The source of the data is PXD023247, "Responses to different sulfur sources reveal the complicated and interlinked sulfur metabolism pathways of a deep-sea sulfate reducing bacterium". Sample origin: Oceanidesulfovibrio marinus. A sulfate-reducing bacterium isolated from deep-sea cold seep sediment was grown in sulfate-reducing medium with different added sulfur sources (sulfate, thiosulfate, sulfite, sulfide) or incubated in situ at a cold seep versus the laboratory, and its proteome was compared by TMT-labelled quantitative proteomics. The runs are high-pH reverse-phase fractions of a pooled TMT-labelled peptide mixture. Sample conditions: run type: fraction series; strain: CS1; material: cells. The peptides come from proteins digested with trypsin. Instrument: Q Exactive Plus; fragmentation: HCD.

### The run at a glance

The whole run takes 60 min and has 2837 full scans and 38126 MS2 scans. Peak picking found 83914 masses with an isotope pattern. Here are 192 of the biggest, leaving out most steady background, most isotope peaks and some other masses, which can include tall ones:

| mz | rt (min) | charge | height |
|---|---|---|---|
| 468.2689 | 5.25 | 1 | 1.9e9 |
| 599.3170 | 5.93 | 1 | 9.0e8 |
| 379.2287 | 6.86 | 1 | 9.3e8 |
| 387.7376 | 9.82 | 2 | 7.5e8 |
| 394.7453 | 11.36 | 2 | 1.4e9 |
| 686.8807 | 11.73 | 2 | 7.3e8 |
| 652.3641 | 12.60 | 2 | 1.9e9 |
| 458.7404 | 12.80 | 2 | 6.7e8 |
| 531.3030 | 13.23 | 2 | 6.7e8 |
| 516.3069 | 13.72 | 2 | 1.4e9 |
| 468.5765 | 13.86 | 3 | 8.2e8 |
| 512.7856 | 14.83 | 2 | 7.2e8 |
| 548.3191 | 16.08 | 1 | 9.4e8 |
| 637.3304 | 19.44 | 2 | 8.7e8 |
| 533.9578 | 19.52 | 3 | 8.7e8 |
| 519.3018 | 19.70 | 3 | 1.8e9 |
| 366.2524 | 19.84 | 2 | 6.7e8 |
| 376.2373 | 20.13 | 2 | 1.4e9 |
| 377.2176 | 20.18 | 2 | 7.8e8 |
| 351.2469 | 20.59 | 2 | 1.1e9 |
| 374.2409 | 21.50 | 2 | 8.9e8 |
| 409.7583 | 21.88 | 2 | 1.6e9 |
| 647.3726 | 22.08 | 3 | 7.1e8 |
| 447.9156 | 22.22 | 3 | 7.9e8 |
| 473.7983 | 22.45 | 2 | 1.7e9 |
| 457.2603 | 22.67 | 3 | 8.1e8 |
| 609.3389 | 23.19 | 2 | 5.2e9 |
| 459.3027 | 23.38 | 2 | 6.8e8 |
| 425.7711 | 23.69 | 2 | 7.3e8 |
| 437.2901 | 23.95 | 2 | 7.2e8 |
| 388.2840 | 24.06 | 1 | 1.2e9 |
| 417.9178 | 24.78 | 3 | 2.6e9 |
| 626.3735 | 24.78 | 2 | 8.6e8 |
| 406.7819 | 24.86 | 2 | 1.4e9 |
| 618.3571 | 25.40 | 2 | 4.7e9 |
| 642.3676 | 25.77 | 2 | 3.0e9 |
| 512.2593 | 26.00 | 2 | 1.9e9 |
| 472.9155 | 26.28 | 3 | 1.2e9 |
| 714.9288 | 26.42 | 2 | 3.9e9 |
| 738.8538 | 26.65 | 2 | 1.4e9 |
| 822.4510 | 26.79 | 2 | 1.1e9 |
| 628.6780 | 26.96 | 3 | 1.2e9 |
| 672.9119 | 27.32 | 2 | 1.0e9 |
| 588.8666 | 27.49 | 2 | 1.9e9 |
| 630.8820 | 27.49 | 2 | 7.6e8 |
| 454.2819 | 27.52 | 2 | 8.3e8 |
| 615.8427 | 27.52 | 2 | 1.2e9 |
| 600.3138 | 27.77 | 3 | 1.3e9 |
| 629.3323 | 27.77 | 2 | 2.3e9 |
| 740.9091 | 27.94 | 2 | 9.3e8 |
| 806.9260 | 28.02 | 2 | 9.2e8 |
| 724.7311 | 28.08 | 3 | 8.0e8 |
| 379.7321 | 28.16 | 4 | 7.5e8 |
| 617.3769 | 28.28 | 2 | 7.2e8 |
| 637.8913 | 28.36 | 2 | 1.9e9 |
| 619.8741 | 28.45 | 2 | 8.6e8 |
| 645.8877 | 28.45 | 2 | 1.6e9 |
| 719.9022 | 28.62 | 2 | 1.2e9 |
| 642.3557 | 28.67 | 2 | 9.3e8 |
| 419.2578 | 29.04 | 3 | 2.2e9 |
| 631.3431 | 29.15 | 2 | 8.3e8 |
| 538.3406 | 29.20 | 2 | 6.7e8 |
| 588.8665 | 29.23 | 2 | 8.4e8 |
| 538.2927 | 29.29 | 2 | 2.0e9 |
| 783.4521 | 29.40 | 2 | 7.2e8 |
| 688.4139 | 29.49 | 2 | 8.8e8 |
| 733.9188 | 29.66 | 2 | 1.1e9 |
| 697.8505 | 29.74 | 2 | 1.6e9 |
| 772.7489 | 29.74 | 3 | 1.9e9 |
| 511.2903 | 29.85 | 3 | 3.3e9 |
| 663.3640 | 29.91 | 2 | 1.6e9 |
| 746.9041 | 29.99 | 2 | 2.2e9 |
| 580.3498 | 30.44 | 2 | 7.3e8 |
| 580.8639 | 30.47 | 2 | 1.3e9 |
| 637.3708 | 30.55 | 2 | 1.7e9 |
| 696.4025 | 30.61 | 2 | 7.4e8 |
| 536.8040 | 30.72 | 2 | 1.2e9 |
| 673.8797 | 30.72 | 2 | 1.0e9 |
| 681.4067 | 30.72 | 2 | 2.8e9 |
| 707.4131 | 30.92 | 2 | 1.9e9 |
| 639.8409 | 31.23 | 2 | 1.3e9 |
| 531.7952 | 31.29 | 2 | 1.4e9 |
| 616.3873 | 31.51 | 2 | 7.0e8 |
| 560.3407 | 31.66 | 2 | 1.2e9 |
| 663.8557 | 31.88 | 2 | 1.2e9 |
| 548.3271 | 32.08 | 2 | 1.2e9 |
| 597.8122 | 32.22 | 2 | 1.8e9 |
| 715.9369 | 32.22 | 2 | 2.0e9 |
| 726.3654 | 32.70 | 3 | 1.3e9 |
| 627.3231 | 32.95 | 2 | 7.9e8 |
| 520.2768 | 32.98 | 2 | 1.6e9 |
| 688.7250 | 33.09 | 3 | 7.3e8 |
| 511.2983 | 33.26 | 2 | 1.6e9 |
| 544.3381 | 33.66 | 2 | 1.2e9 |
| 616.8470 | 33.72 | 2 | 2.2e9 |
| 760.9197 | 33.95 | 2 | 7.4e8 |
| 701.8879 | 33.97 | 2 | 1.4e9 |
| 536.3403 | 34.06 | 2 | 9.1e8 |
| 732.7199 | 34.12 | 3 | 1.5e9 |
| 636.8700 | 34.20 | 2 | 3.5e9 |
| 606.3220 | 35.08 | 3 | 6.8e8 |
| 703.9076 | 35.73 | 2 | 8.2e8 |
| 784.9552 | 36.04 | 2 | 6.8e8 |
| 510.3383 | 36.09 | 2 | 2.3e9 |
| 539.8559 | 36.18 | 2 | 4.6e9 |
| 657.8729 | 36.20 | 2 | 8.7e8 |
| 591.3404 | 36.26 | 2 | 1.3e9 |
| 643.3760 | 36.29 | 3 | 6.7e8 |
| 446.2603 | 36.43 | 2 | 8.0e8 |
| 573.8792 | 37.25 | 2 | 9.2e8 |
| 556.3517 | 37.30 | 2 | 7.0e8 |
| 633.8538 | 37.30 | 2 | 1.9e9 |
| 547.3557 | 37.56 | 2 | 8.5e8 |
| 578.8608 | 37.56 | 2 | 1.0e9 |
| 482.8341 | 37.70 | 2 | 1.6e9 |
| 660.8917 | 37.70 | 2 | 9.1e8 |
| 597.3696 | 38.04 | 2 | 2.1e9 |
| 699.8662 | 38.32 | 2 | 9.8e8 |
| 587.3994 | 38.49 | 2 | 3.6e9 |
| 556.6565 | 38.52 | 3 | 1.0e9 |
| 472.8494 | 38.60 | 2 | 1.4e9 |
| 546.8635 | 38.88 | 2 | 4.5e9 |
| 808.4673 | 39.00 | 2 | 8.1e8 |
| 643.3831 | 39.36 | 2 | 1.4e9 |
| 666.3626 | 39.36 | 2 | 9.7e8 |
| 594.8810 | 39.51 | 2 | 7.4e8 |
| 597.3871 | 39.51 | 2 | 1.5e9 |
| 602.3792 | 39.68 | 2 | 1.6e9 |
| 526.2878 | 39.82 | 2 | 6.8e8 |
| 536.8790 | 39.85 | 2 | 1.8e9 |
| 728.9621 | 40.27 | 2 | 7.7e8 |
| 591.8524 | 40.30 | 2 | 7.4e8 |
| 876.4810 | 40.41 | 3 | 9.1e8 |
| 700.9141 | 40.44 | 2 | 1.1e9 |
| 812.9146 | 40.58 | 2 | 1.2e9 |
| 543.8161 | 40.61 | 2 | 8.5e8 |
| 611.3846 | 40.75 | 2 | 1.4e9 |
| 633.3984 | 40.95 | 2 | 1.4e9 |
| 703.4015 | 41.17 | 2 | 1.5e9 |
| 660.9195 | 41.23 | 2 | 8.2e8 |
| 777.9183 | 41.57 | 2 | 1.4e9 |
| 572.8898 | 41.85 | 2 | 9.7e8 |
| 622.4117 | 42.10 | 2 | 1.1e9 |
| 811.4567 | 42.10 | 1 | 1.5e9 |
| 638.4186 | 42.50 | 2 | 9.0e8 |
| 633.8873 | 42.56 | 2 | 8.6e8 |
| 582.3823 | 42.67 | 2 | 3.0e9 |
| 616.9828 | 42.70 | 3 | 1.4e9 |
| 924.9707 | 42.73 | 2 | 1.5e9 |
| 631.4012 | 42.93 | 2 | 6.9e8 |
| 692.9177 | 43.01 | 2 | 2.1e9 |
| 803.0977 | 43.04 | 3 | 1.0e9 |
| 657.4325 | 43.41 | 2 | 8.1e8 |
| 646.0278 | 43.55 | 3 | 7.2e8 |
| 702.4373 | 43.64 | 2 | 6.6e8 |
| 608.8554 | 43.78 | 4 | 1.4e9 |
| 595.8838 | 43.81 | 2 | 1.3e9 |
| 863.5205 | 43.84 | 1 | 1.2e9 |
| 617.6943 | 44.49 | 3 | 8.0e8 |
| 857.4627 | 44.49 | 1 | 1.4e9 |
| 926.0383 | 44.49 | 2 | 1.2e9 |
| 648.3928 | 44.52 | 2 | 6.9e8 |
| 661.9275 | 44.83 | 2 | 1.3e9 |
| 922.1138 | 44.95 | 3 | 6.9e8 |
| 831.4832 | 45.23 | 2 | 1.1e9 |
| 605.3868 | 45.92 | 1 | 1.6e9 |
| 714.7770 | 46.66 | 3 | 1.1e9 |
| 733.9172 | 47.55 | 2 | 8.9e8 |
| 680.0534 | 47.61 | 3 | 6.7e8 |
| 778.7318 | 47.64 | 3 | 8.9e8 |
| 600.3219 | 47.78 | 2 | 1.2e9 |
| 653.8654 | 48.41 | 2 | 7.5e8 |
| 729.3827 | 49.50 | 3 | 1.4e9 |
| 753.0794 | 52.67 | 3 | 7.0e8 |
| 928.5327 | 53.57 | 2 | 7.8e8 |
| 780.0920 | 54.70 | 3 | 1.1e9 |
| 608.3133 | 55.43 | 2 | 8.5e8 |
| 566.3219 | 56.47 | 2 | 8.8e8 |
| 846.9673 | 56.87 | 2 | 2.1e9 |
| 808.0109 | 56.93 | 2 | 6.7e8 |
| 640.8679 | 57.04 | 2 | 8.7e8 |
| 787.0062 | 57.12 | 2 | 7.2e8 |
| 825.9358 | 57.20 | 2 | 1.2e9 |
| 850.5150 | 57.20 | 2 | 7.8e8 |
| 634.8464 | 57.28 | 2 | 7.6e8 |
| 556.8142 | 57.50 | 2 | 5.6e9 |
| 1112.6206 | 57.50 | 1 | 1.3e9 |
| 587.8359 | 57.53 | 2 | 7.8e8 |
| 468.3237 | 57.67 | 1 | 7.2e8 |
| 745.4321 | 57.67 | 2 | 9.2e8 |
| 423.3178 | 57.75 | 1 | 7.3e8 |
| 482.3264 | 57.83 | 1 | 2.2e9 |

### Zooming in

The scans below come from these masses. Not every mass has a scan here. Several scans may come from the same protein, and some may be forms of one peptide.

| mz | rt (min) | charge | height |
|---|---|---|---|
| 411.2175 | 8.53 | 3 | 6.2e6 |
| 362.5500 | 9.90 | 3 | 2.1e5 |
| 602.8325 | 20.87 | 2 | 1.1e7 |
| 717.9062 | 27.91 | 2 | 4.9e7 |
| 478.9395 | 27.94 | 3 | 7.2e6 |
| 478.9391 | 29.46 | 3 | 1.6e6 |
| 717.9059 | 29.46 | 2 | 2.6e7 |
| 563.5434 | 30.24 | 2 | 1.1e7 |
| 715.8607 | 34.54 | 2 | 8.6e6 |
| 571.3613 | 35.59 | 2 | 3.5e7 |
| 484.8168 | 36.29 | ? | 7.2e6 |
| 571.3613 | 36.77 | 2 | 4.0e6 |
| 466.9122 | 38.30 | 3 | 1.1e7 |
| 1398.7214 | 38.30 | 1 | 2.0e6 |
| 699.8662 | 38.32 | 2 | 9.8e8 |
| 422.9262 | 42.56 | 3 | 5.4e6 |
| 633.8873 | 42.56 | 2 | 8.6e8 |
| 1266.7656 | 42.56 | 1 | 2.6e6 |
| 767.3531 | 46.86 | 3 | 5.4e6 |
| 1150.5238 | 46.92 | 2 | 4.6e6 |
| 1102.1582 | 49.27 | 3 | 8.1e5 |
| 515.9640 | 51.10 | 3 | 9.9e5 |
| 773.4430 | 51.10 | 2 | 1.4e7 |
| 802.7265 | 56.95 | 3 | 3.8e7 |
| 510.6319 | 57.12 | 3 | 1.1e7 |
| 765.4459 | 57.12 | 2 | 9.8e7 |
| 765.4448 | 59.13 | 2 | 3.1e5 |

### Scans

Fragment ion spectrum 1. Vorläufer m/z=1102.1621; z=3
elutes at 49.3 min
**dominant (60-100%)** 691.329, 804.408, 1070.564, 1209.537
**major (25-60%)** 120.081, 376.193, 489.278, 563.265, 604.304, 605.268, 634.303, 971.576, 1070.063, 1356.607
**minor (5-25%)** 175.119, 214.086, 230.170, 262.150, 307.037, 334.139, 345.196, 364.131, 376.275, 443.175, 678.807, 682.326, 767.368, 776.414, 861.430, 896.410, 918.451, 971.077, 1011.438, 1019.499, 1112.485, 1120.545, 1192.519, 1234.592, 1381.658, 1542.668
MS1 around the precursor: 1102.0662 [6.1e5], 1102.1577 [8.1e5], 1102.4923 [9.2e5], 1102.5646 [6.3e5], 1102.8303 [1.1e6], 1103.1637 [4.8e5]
Explained peaks: 175.119 = y1 +R; 262.150 = y2 +S; 376.193 = y3 +N; 489.278 = y4 +L; 604.304 = y5 +D; 767.368 = y6 +Y; 896.410 = y7 +E; 1011.438 = y8 +D; 1112.485 = y9 +T; 1209.537 = y10 +P; 605.268 = y10 2+; 1356.607 = y11 +F; 678.807 = y11 2+; 1542.668 = y13 +GE; 345.196 = b1 +(+229.16)-D; 563.265 = b2 +W(+31.99); 634.303 = b3 +A; 691.329 = b4 +G; 804.408 = b5 +I; 861.430 = b6 +G; 918.451 = b7 +G; 1019.499 = b8 +T; 1120.545 = b9 +T; 1234.592 = b10 +N; 1381.658 = b11 +F; 1192.519 = y10-NH3; 776.414 = a5; 334.139 = int. FGE; 443.175 = int. PTDE; 120.081 = Imm-F; 230.170 = tag ion
Best candidate: (+229.16)-DW(+31.99)AGIGGTTNFM(+15.99)SFGEFPTDEYDLNSR (confidence 90%)
Source protein: Periplasmic [NiFe] hydrogenase large subunit (DQK91_07035, A0A6P1ZIP9)

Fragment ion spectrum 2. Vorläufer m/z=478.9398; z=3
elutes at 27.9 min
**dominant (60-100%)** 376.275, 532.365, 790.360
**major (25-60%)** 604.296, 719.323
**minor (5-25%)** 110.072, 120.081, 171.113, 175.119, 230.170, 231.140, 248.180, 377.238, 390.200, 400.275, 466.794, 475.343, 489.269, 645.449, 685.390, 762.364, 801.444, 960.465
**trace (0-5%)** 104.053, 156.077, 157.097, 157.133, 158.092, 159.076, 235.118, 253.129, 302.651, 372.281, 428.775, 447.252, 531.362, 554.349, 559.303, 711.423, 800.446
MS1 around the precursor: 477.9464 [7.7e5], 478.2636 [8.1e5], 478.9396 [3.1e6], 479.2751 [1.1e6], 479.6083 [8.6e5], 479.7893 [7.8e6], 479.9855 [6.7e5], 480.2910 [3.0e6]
Explained peaks: 376.275 = y1 +K(+229.16); 475.343 = y2 +V; 532.365 = y3 +G; 645.449 = y4 +I; 390.200 = b1 +(+229.16)-C(+57.02); 489.269 = b2 +V; 604.296 = b3 +D; 719.323 = b4 +N(+0.98); 790.360 = b5 +A; 960.465 = b7 +IG; 762.364 = a5; 157.097 = int. GV; 171.113 = int. IG; 230.170 = tag ion
Best candidate: (+229.16)-C(+57.02)VDN(+0.98)AIGVK(+229.16) (confidence 99%)
Source protein: Periplasmic [NiFe] hydrogenase large subunit (DQK91_07035, A0A6P1ZIP9)

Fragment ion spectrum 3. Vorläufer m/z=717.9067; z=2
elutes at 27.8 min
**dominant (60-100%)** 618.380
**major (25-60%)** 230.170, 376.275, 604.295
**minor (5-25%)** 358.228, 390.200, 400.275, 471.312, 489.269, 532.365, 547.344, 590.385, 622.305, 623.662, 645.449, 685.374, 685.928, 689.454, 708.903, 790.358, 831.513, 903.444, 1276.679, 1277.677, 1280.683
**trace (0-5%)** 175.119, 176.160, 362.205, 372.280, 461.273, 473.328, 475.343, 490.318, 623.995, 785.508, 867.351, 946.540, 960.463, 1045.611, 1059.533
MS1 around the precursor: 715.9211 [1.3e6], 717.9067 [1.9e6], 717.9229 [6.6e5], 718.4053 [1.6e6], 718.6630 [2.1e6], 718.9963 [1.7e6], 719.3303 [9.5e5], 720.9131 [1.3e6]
The same neutral mass as scan 2, at another charge and at about the same time. Recurring here: scan 2's b2, b3, b5, b7, y1, y2, y3 and y4.
Explained peaks: 376.275 = y1 +K(+229.16); 475.343 = y2 +V; 532.365 = y3 +G; 645.449 = y4 +I; 831.513 = y6 +N(+0.98)A; 946.540 = y7 +D; 1045.611 = y8 +V; 390.200 = b1 +(+229.16)-C(+57.02); 489.269 = b2 +V; 604.295 = b3 +D; 790.358 = b5 +N(+0.98)A; 903.444 = b6 +I; 960.463 = b7 +G; 1059.533 = b8 +V; 362.205 = a1; 461.273 = a2; 708.903 = p-H2O 2+; 230.170 = tag ion
Best candidate: (+229.16)-C(+57.02)VDN(+0.98)AIGVK(+229.16) (confidence 90%)
Source protein: Periplasmic [NiFe] hydrogenase large subunit (DQK91_07035, A0A6P1ZIP9)

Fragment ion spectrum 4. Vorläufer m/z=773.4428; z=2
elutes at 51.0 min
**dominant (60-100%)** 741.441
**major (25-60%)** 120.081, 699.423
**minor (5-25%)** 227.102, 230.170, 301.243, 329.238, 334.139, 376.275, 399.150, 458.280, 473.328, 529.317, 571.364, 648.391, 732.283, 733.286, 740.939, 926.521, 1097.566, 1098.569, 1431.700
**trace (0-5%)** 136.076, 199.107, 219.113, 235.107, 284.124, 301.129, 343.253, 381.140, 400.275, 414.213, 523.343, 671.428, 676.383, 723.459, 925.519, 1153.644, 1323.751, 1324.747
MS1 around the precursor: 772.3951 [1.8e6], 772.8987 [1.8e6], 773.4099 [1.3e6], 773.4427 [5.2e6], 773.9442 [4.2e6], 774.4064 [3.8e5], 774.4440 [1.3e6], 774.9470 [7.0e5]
Explained peaks: 376.275 = y1 +K(+229.16); 523.343 = y2 +F; 723.459 = y4 +SL; 329.238 = b1 +(+229.16)-V; 400.275 = b2 +A; 529.317 = b3 +E; 676.383 = b4 +F; 1153.644 = y8-CH4SO; 301.243 = a1; 648.391 = a4; 741.441 = p-CH4SO 2+; 120.081 = Imm-F; 230.170 = tag ion
Best candidate: (+229.16)-VAEFM(+15.99)SLFK(+229.16) (confidence 99%)
Source protein: Periplasmic [NiFe] hydrogenase large subunit (DQK91_07035, A0A6P1ZIP9)

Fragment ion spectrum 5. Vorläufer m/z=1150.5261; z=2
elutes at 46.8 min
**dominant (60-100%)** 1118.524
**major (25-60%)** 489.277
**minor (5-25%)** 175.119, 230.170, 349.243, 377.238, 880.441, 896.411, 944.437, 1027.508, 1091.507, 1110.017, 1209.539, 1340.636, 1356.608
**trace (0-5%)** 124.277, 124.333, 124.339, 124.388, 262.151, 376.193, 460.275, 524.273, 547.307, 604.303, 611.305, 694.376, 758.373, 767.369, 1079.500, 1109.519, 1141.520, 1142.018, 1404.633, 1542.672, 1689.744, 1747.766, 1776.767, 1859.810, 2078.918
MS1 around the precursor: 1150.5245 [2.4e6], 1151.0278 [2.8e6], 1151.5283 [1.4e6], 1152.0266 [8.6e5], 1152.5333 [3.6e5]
Against scan 1, the neutral mass is about 1004.43 Da lighter. Recurring here: that scan's y3, y4, y5, y6, y7, y10, y11 and y13. Shifted by that mass: that scan's b11 to 377.238 (b1 here).
Explained peaks: 175.119 = y1 +R; 262.151 = y2 +S; 376.193 = y3 +N; 489.277 = y4 +L; 604.303 = y5 +D; 767.369 = y6 +Y; 896.411 = y7 +E; 1209.539 = y10 +PTD; 1356.608 = y11 +F; 1542.672 = y13 +GE; 1689.744 = y14 +F; 1776.767 = y15 +S; 377.238 = b1 +(+229.16)-F; 524.273 = b2 +M(+15.99); 611.305 = b3 +S; 758.373 = b4 +F; 944.437 = b6 +GE; 1091.507 = b7 +F; 1404.633 = b10 +PTD; 1859.810 = y16-CH4SO; 460.275 = b2-CH4SO; 547.307 = b3-CH4SO; 694.376 = b4-CH4SO; 880.441 = b6-CH4SO; 1027.508 = b7-CH4SO; 1340.636 = b10-CH4SO; 1747.766 = b13-CH4SO; 349.243 = a1; 1118.524 = p-CH4SO 2+; 1141.520 = p-H2O 2+; 1142.018 = p-NH3 2+; 230.170 = tag ion
Best candidate: (+229.16)-FM(+15.99)SFGEFPTDEYDLNSR (confidence 99%)
Source protein: Periplasmic [NiFe] hydrogenase large subunit (DQK91_07035, A0A6P1ZIP9)

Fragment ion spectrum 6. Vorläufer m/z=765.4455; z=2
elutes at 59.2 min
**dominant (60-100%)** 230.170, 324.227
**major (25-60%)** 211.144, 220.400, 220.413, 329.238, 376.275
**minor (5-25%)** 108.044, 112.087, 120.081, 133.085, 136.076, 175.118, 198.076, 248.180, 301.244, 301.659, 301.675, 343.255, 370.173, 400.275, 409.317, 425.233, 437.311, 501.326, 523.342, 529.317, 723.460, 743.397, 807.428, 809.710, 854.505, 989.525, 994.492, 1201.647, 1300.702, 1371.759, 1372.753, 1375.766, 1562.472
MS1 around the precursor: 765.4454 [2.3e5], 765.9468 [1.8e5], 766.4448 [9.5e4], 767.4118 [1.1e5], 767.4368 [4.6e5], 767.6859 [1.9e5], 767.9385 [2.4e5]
Relative to scan 4, the neutral mass is about 15.99 Da lighter. Recurring here: that scan's b1, b2, b3, y1, y2 and y4.
Explained peaks: 376.275 = y1 +K(+229.16); 523.342 = y2 +F; 723.460 = y4 +SL; 854.505 = y5 +M; 1201.647 = y8 +AEF; 329.238 = b1 +(+229.16)-V; 400.275 = b2 +A; 529.317 = b3 +E; 807.428 = b5 +FM; 989.525 = b7-H2O; 301.244 = a1; 501.326 = a3; 120.081 = Imm-F; 230.170 = tag ion
Best candidate: (+229.16)-VAEFMSLFK(+229.16) (confidence 99%)
Source protein: Periplasmic [NiFe] hydrogenase large subunit (DQK91_07035, A0A6P1ZIP9)

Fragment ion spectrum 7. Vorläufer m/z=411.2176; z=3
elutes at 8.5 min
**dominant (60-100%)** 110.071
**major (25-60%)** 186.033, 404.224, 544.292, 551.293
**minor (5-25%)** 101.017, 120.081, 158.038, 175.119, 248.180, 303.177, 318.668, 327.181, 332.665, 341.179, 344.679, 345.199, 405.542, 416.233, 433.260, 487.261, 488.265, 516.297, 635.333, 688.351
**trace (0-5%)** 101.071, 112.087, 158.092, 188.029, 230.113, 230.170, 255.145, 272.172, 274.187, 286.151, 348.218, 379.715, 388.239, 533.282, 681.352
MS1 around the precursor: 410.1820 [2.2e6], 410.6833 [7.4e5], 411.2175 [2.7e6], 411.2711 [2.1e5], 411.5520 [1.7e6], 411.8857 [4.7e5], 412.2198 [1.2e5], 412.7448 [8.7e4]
Explained peaks: 175.119 = y1 +R; 303.177 = y2 +Q; 404.224 = y3 +T; 551.293 = y4 +F; 688.351 = y5 +H; 344.679 = y5 2+; 345.199 = b1 +(+229.16)-D; 416.233 = b2 +A; 544.292 = b3 +Q; 681.352 = b4 +H; 341.179 = b4 2+; 158.092 = y1-NH3; 286.151 = y2-NH3; 533.282 = y4-H2O; 332.665 = b4-NH3 2+; 388.239 = a2; 516.297 = a3; 405.542 = p-NH3 3+; 230.113 = int. TQ; 101.071 = Imm-Q; 110.071 = Imm-H; 112.087 = Imm-R-NH3; 120.081 = Imm-F; 230.170 = tag ion
Best candidate: (+229.16)-DAQHFTQR (confidence 99%)
Source protein: Periplasmic [NiFe] hydrogenase large subunit (DQK91_07035, A0A6P1ZIP9)

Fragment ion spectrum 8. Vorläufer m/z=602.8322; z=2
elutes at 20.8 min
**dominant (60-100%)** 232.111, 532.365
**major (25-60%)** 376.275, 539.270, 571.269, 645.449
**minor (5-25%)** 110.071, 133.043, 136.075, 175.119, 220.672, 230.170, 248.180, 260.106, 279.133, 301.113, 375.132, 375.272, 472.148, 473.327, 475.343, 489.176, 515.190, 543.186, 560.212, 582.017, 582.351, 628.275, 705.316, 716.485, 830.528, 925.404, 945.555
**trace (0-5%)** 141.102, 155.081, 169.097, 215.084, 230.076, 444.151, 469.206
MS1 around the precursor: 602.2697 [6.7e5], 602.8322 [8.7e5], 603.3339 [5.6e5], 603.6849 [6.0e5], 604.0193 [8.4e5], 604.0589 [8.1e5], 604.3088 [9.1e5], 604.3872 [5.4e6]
Compared with scan 2, the neutral mass is about 230.15 Da lighter. The peaks in common include scan 2's y1, y2, y3 and y4. Shifted by that mass: scan 2's b4 to 489.176, b5 to 560.212.
Explained peaks: 376.275 = y1 +K(+229.16); 475.343 = y2 +V; 532.365 = y3 +G; 645.449 = y4 +I; 716.485 = y5 +A; 830.528 = y6 +N; 945.555 = y7 +D; 260.106 = b2 +C(+57.02)V; 375.132 = b3 +D; 489.176 = b4 +N; 560.212 = b5 +A; 472.148 = b4-NH3; 543.186 = b5-NH3; 133.043 = a1; 232.111 = a2; 230.076 = int. DN; 301.113 = int. DNA; 230.170 = tag ion
Best candidate: C(+57.02)VDNAIGVK(+229.16) (confidence 99%)
Source protein: Periplasmic [NiFe] hydrogenase large subunit (DQK91_07035, A0A6P1ZIP9)

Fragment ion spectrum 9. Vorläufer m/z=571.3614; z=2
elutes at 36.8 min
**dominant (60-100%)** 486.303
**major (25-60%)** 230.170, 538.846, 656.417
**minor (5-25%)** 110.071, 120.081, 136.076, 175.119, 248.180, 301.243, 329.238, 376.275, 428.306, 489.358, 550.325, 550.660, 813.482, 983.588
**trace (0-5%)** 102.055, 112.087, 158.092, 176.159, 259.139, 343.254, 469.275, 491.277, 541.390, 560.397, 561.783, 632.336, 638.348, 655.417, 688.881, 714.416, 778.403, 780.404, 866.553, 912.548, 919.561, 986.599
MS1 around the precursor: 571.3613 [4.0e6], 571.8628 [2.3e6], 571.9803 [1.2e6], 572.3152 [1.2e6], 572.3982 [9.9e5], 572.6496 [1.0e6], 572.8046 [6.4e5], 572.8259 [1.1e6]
Explained peaks: 175.119 = y1 +R; 486.303 = y4 +PIT; 714.416 = y6 +ID; 813.482 = y7 +V; 329.238 = b1 +(+229.16)-V; 428.306 = b2 +V; 541.390 = b3 +I; 656.417 = b4 +D; 866.553 = b6 +PI; 158.092 = y1-NH3; 259.139 = y2-NH3; 469.275 = y4-NH3; 301.243 = a1; 112.087 = Imm-R-NH3; 230.170 = tag ion
Best candidate: (+229.16)-VVIDPITR (confidence 99%)
Source protein: Periplasmic [NiFe] hydrogenase large subunit (DQK91_07035, A0A6P1ZIP9)

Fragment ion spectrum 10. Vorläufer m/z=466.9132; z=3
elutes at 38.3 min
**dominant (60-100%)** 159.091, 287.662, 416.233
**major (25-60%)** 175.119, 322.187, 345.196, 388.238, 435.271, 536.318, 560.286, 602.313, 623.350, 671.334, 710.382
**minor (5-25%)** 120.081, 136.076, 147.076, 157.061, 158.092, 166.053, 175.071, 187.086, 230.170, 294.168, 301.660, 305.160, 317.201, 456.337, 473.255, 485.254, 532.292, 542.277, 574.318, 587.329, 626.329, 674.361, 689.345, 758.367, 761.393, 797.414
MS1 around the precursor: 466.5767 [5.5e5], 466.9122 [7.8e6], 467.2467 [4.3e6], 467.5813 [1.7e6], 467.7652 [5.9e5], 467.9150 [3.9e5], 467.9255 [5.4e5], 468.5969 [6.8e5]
Explained peaks: 175.119 = y1 +R; 322.187 = y2 +F; 435.271 = y3 +L; 536.318 = y4 +T; 623.350 = y5 +S; 710.382 = y6 +S; 797.414 = y7 +S; 345.196 = b1 +(+229.16)-D; 416.233 = b2 +A; 602.313 = b3 +W; 689.345 = b4 +S; 158.092 = y1-NH3; 305.160 = y2-NH3; 671.334 = b4-H2O; 758.367 = b5-H2O; 317.201 = a1; 388.238 = a2; 574.318 = a3; 147.076 = int. SS-CO; 157.061 = int. SS-H2O; 175.071 = int. SS; 120.081 = Imm-F; 159.091 = Imm-W; 230.170 = tag ion
Best candidate: (+229.16)-DAWSSSTLFR (confidence 99%)
Source protein: Periplasmic [NiFe] hydrogenase large subunit (DQK91_07035, A0A6P1ZIP9)

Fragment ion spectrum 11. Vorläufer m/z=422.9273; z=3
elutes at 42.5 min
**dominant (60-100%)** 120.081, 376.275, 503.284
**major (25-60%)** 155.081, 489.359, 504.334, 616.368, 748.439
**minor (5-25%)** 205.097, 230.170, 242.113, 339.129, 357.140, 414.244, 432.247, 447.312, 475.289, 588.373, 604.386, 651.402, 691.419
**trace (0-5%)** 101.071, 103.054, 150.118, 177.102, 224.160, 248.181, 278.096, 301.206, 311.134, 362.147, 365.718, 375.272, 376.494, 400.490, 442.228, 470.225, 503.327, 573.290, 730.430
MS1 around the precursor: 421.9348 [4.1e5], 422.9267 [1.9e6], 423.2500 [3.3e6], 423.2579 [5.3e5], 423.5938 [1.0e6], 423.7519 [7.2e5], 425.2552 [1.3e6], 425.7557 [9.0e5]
Explained peaks: 376.275 = y1 +K(+229.16); 447.312 = y2 +A; 224.160 = y2 2+; 504.334 = y3 +G; 651.402 = y4 +F; 301.206 = b1 +(+229.16)-A; 432.247 = b2 +M; 503.284 = b3 +A; 616.368 = b4 +I; 475.289 = a3; 588.373 = a4; 177.102 = int. FG-CO; 205.097 = int. FG; 120.081 = Imm-F; 230.170 = tag ion
Best candidate: (+229.16)-AMAIFGAK(+229.16) (confidence 99%)
Source protein: Periplasmic [NiFe] hydrogenase large subunit (DQK91_07035, A0A6P1ZIP9)

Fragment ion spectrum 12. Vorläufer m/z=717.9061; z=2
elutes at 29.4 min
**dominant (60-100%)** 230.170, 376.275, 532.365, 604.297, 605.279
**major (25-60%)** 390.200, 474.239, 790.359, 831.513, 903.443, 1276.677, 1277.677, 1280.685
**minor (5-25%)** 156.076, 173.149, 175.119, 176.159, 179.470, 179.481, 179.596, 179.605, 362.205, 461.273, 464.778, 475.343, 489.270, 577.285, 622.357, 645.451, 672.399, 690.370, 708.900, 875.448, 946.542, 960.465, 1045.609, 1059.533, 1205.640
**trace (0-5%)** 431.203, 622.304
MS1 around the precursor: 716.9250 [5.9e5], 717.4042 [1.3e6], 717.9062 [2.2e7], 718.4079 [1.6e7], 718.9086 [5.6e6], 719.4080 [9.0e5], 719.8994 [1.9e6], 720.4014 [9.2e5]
The same neutral mass as scan 2, at another charge, but 2 min later. Recurring here: that scan's b2, b3, b5, b7, y1, y2, y3 and y4.
Explained peaks: 376.275 = y1 +K(+229.16); 475.343 = y2 +V; 532.365 = y3 +G; 645.451 = y4 +I; 831.513 = y6 +N(+0.98)A; 946.542 = y7 +D; 1045.609 = y8 +V; 390.200 = b1 +(+229.16)-C(+57.02); 489.270 = b2 +V; 604.297 = b3 +D; 790.359 = b5 +N(+0.98)A; 903.443 = b6 +I; 960.465 = b7 +G; 1059.533 = b8 +V; 362.205 = a1; 461.273 = a2; 875.448 = a6; 708.900 = p-H2O 2+; 230.170 = tag ion
Best candidate: (+229.16)-C(+57.02)VDN(+0.98)AIGVK(+229.16) (confidence 90%)
Source protein: Periplasmic [NiFe] hydrogenase large subunit (DQK91_07035, A0A6P1ZIP9)

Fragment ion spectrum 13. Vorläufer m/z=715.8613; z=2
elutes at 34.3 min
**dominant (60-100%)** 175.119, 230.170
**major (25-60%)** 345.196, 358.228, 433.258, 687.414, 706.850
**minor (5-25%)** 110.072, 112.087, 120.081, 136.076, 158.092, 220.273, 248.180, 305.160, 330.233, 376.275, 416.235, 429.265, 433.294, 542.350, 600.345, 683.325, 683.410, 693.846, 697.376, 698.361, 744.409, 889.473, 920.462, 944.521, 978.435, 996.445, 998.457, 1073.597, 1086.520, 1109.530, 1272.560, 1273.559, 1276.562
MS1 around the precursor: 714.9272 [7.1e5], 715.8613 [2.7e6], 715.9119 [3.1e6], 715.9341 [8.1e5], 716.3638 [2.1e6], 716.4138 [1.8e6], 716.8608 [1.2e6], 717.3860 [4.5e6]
Relative to scan 10, the neutral mass is about 31.99 Da heavier. Shared peaks include that scan's b1, b2 and y1.
Explained peaks: 175.119 = y1 +R; 1086.520 = y9; 345.196 = b1 +(+229.16)-D; 416.235 = b2 +A; 996.445 = b7; 1109.530 = b8 +L; 158.092 = y1-NH3; 305.160 = y2-NH3; 998.457 = y8-NH3; 978.435 = b7-H2O; 706.850 = p-H2O 2+; 112.087 = Imm-R-NH3; 120.081 = Imm-F; 230.170 = tag ion
Best candidate: (+229.16)-DAW(+31.99)SSSTLFR (confidence 85%)
Source protein: Periplasmic [NiFe] hydrogenase large subunit (DQK91_07035, A0A6P1ZIP9)

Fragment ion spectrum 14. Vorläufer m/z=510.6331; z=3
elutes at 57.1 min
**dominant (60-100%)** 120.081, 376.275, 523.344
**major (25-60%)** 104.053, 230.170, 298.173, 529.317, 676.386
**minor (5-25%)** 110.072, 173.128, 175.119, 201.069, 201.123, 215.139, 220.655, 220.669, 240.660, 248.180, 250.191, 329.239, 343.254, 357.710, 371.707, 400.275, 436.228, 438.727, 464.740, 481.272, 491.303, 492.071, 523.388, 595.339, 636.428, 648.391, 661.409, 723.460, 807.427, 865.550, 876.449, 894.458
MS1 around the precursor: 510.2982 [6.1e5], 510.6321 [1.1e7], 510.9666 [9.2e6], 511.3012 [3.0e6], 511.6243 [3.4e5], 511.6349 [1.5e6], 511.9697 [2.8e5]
Same neutral mass as scan 6, in a different charge state, but 2 min earlier. The peaks in common include scan 6's b1, b2, b3, b5, y1, y2 and y4.
Explained peaks: 376.275 = y1 +K(+229.16); 523.344 = y2 +F; 636.428 = y3 +L; 723.460 = y4 +S; 329.239 = b1 +(+229.16)-V; 400.275 = b2 +A; 529.317 = b3 +E; 676.386 = b4 +F; 807.427 = b5 +M; 894.458 = b6 +S; 876.449 = b6-H2O; 648.391 = a4; 173.128 = int. SL-CO; 201.123 = int. SL; 104.053 = Imm-M; 120.081 = Imm-F; 230.170 = tag ion
Best candidate: (+229.16)-VAEFMSLFK(+229.16) (confidence 99%)
Source protein: Periplasmic [NiFe] hydrogenase large subunit (DQK91_07035, A0A6P1ZIP9)

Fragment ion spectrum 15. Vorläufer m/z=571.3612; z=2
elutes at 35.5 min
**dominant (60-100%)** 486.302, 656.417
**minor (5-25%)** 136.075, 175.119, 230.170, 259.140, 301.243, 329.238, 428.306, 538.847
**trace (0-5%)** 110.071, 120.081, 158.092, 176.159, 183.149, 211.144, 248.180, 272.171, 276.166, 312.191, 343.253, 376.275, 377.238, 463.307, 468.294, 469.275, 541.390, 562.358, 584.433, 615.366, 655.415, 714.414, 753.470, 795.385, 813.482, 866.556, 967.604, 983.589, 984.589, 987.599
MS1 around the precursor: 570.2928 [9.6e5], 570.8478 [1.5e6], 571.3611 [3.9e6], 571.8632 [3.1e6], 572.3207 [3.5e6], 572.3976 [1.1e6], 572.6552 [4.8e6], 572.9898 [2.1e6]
Same precursor as scan 9. Recurring here: that scan's b2, b3, b4, b6, y1, y4, y6 and y7.
Explained peaks: 175.119 = y1 +R; 276.166 = y2 +T; 486.302 = y4 +PI; 714.414 = y6 +ID; 813.482 = y7 +V; 329.238 = b1 +(+229.16)-V; 428.306 = b2 +V; 541.390 = b3 +I; 656.417 = b4 +D; 753.470 = b5 +P; 866.556 = b6 +I; 967.604 = b7 +T; 158.092 = y1-NH3; 259.140 = y2-NH3; 468.294 = y4-H2O; 469.275 = y4-NH3; 301.243 = a1; 562.358 = p-H2O 2+; 183.149 = int. PI-CO; 211.144 = int. PI; 312.191 = int. PIT; 230.170 = tag ion
Best candidate: (+229.16)-VVIDPITR (confidence 99%)
Source protein: Periplasmic [NiFe] hydrogenase large subunit (DQK91_07035, A0A6P1ZIP9)

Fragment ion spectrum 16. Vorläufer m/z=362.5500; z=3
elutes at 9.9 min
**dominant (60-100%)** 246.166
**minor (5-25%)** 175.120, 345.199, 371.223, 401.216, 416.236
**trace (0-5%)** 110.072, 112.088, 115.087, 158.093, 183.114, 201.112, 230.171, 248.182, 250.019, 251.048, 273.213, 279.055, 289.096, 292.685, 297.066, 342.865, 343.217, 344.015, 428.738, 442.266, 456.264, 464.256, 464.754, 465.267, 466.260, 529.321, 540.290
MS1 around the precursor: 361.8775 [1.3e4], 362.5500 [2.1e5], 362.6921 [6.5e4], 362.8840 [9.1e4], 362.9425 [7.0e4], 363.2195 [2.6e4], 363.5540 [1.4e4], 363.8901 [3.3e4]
Explained peaks: 175.120 = y1 +R; 401.216 = y3 +PE; 201.112 = y3 2+; 371.223 = y6 2+ +ALR; 345.199 = b1 +(+229.16)-D; 416.236 = b2 +A; 529.321 = b3 +L; 343.217 = b4 2+ +R; 456.264 = b6 2+ +PE; 158.093 = y1-NH3; 540.290 = y4-NH3; 112.088 = Imm-R-NH3; 230.171 = tag ion
Best candidate: (+229.16)-DALRPER (confidence 90%)
Source protein: Periplasmic [NiFe] hydrogenase large subunit (DQK91_07035, A0A6P1ZIP9)

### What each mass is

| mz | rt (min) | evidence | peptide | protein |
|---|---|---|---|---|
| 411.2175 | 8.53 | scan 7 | (+229.16)-DAQHFTQR | Periplasmic [NiFe] hydrogenase large subunit (A0A6P1ZIP9) |
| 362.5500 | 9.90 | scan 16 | (+229.16)-DALRPER | Periplasmic [NiFe] hydrogenase large subunit (A0A6P1ZIP9) |
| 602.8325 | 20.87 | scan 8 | C(+57.02)VDNAIGVK(+229.16) | Periplasmic [NiFe] hydrogenase large subunit (A0A6P1ZIP9) |
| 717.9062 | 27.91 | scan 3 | (+229.16)-C(+57.02)VDN(+0.98)AIGVK(+229.16) | Periplasmic [NiFe] hydrogenase large subunit (A0A6P1ZIP9) |
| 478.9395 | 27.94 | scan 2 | (+229.16)-C(+57.02)VDN(+0.98)AIGVK(+229.16) | Periplasmic [NiFe] hydrogenase large subunit (A0A6P1ZIP9) |
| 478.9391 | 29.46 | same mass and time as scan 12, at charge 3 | (+229.16)-C(+57.02)VDN(+0.98)AIGVK(+229.16) | Periplasmic [NiFe] hydrogenase large subunit (A0A6P1ZIP9) |
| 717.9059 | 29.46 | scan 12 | (+229.16)-C(+57.02)VDN(+0.98)AIGVK(+229.16) | Periplasmic [NiFe] hydrogenase large subunit (A0A6P1ZIP9) |
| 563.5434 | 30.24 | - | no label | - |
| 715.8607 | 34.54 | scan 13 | (+229.16)-DAW(+31.99)SSSTLFR | Periplasmic [NiFe] hydrogenase large subunit (A0A6P1ZIP9) |
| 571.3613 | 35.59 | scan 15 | (+229.16)-VVIDPITR | Periplasmic [NiFe] hydrogenase large subunit (A0A6P1ZIP9) |
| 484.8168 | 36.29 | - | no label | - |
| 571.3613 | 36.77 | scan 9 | (+229.16)-VVIDPITR | Periplasmic [NiFe] hydrogenase large subunit (A0A6P1ZIP9) |
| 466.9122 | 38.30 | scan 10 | (+229.16)-DAWSSSTLFR | Periplasmic [NiFe] hydrogenase large subunit (A0A6P1ZIP9) |
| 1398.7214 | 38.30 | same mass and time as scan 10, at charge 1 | (+229.16)-DAWSSSTLFR | Periplasmic [NiFe] hydrogenase large subunit (A0A6P1ZIP9) |
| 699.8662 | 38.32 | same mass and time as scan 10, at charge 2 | (+229.16)-DAWSSSTLFR | Periplasmic [NiFe] hydrogenase large subunit (A0A6P1ZIP9) |
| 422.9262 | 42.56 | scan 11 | (+229.16)-AMAIFGAK(+229.16) | Periplasmic [NiFe] hydrogenase large subunit (A0A6P1ZIP9) |
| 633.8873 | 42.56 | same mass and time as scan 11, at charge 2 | (+229.16)-AMAIFGAK(+229.16) | Periplasmic [NiFe] hydrogenase large subunit (A0A6P1ZIP9) |
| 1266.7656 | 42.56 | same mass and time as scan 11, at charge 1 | (+229.16)-AMAIFGAK(+229.16) | Periplasmic [NiFe] hydrogenase large subunit (A0A6P1ZIP9) |
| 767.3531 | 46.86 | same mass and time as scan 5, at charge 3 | (+229.16)-FM(+15.99)SFGEFPTDEYDLNSR | Periplasmic [NiFe] hydrogenase large subunit (A0A6P1ZIP9) |
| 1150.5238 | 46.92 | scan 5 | (+229.16)-FM(+15.99)SFGEFPTDEYDLNSR | Periplasmic [NiFe] hydrogenase large subunit (A0A6P1ZIP9) |
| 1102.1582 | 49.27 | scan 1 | (+229.16)-DW(+31.99)AGIGGTTNFM(+15.99)SFGEFPTDEYDLNSR | Periplasmic [NiFe] hydrogenase large subunit (A0A6P1ZIP9) |
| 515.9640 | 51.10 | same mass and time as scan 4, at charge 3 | (+229.16)-VAEFM(+15.99)SLFK(+229.16) | Periplasmic [NiFe] hydrogenase large subunit (A0A6P1ZIP9) |
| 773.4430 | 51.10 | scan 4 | (+229.16)-VAEFM(+15.99)SLFK(+229.16) | Periplasmic [NiFe] hydrogenase large subunit (A0A6P1ZIP9) |
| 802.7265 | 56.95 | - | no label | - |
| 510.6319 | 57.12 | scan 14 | (+229.16)-VAEFMSLFK(+229.16) | Periplasmic [NiFe] hydrogenase large subunit (A0A6P1ZIP9) |
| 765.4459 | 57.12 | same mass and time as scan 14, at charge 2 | (+229.16)-VAEFMSLFK(+229.16) | Periplasmic [NiFe] hydrogenase large subunit (A0A6P1ZIP9) |
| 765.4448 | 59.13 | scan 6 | (+229.16)-VAEFMSLFK(+229.16) | Periplasmic [NiFe] hydrogenase large subunit (A0A6P1ZIP9) |

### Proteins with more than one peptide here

- Scans 1, 2, 3, 4, 5, 6, 7, 8, 9, 10, 11, 12, 13, 14, 15 and 16: 9 peptides of Periplasmic [NiFe] hydrogenase large subunit (DQK91_07035, A0A6P1ZIP9). These scans cover residues 12-19, 37-46, 59-66, 82-90, 212-219, 235-250 and 273-299 of its 554 residues.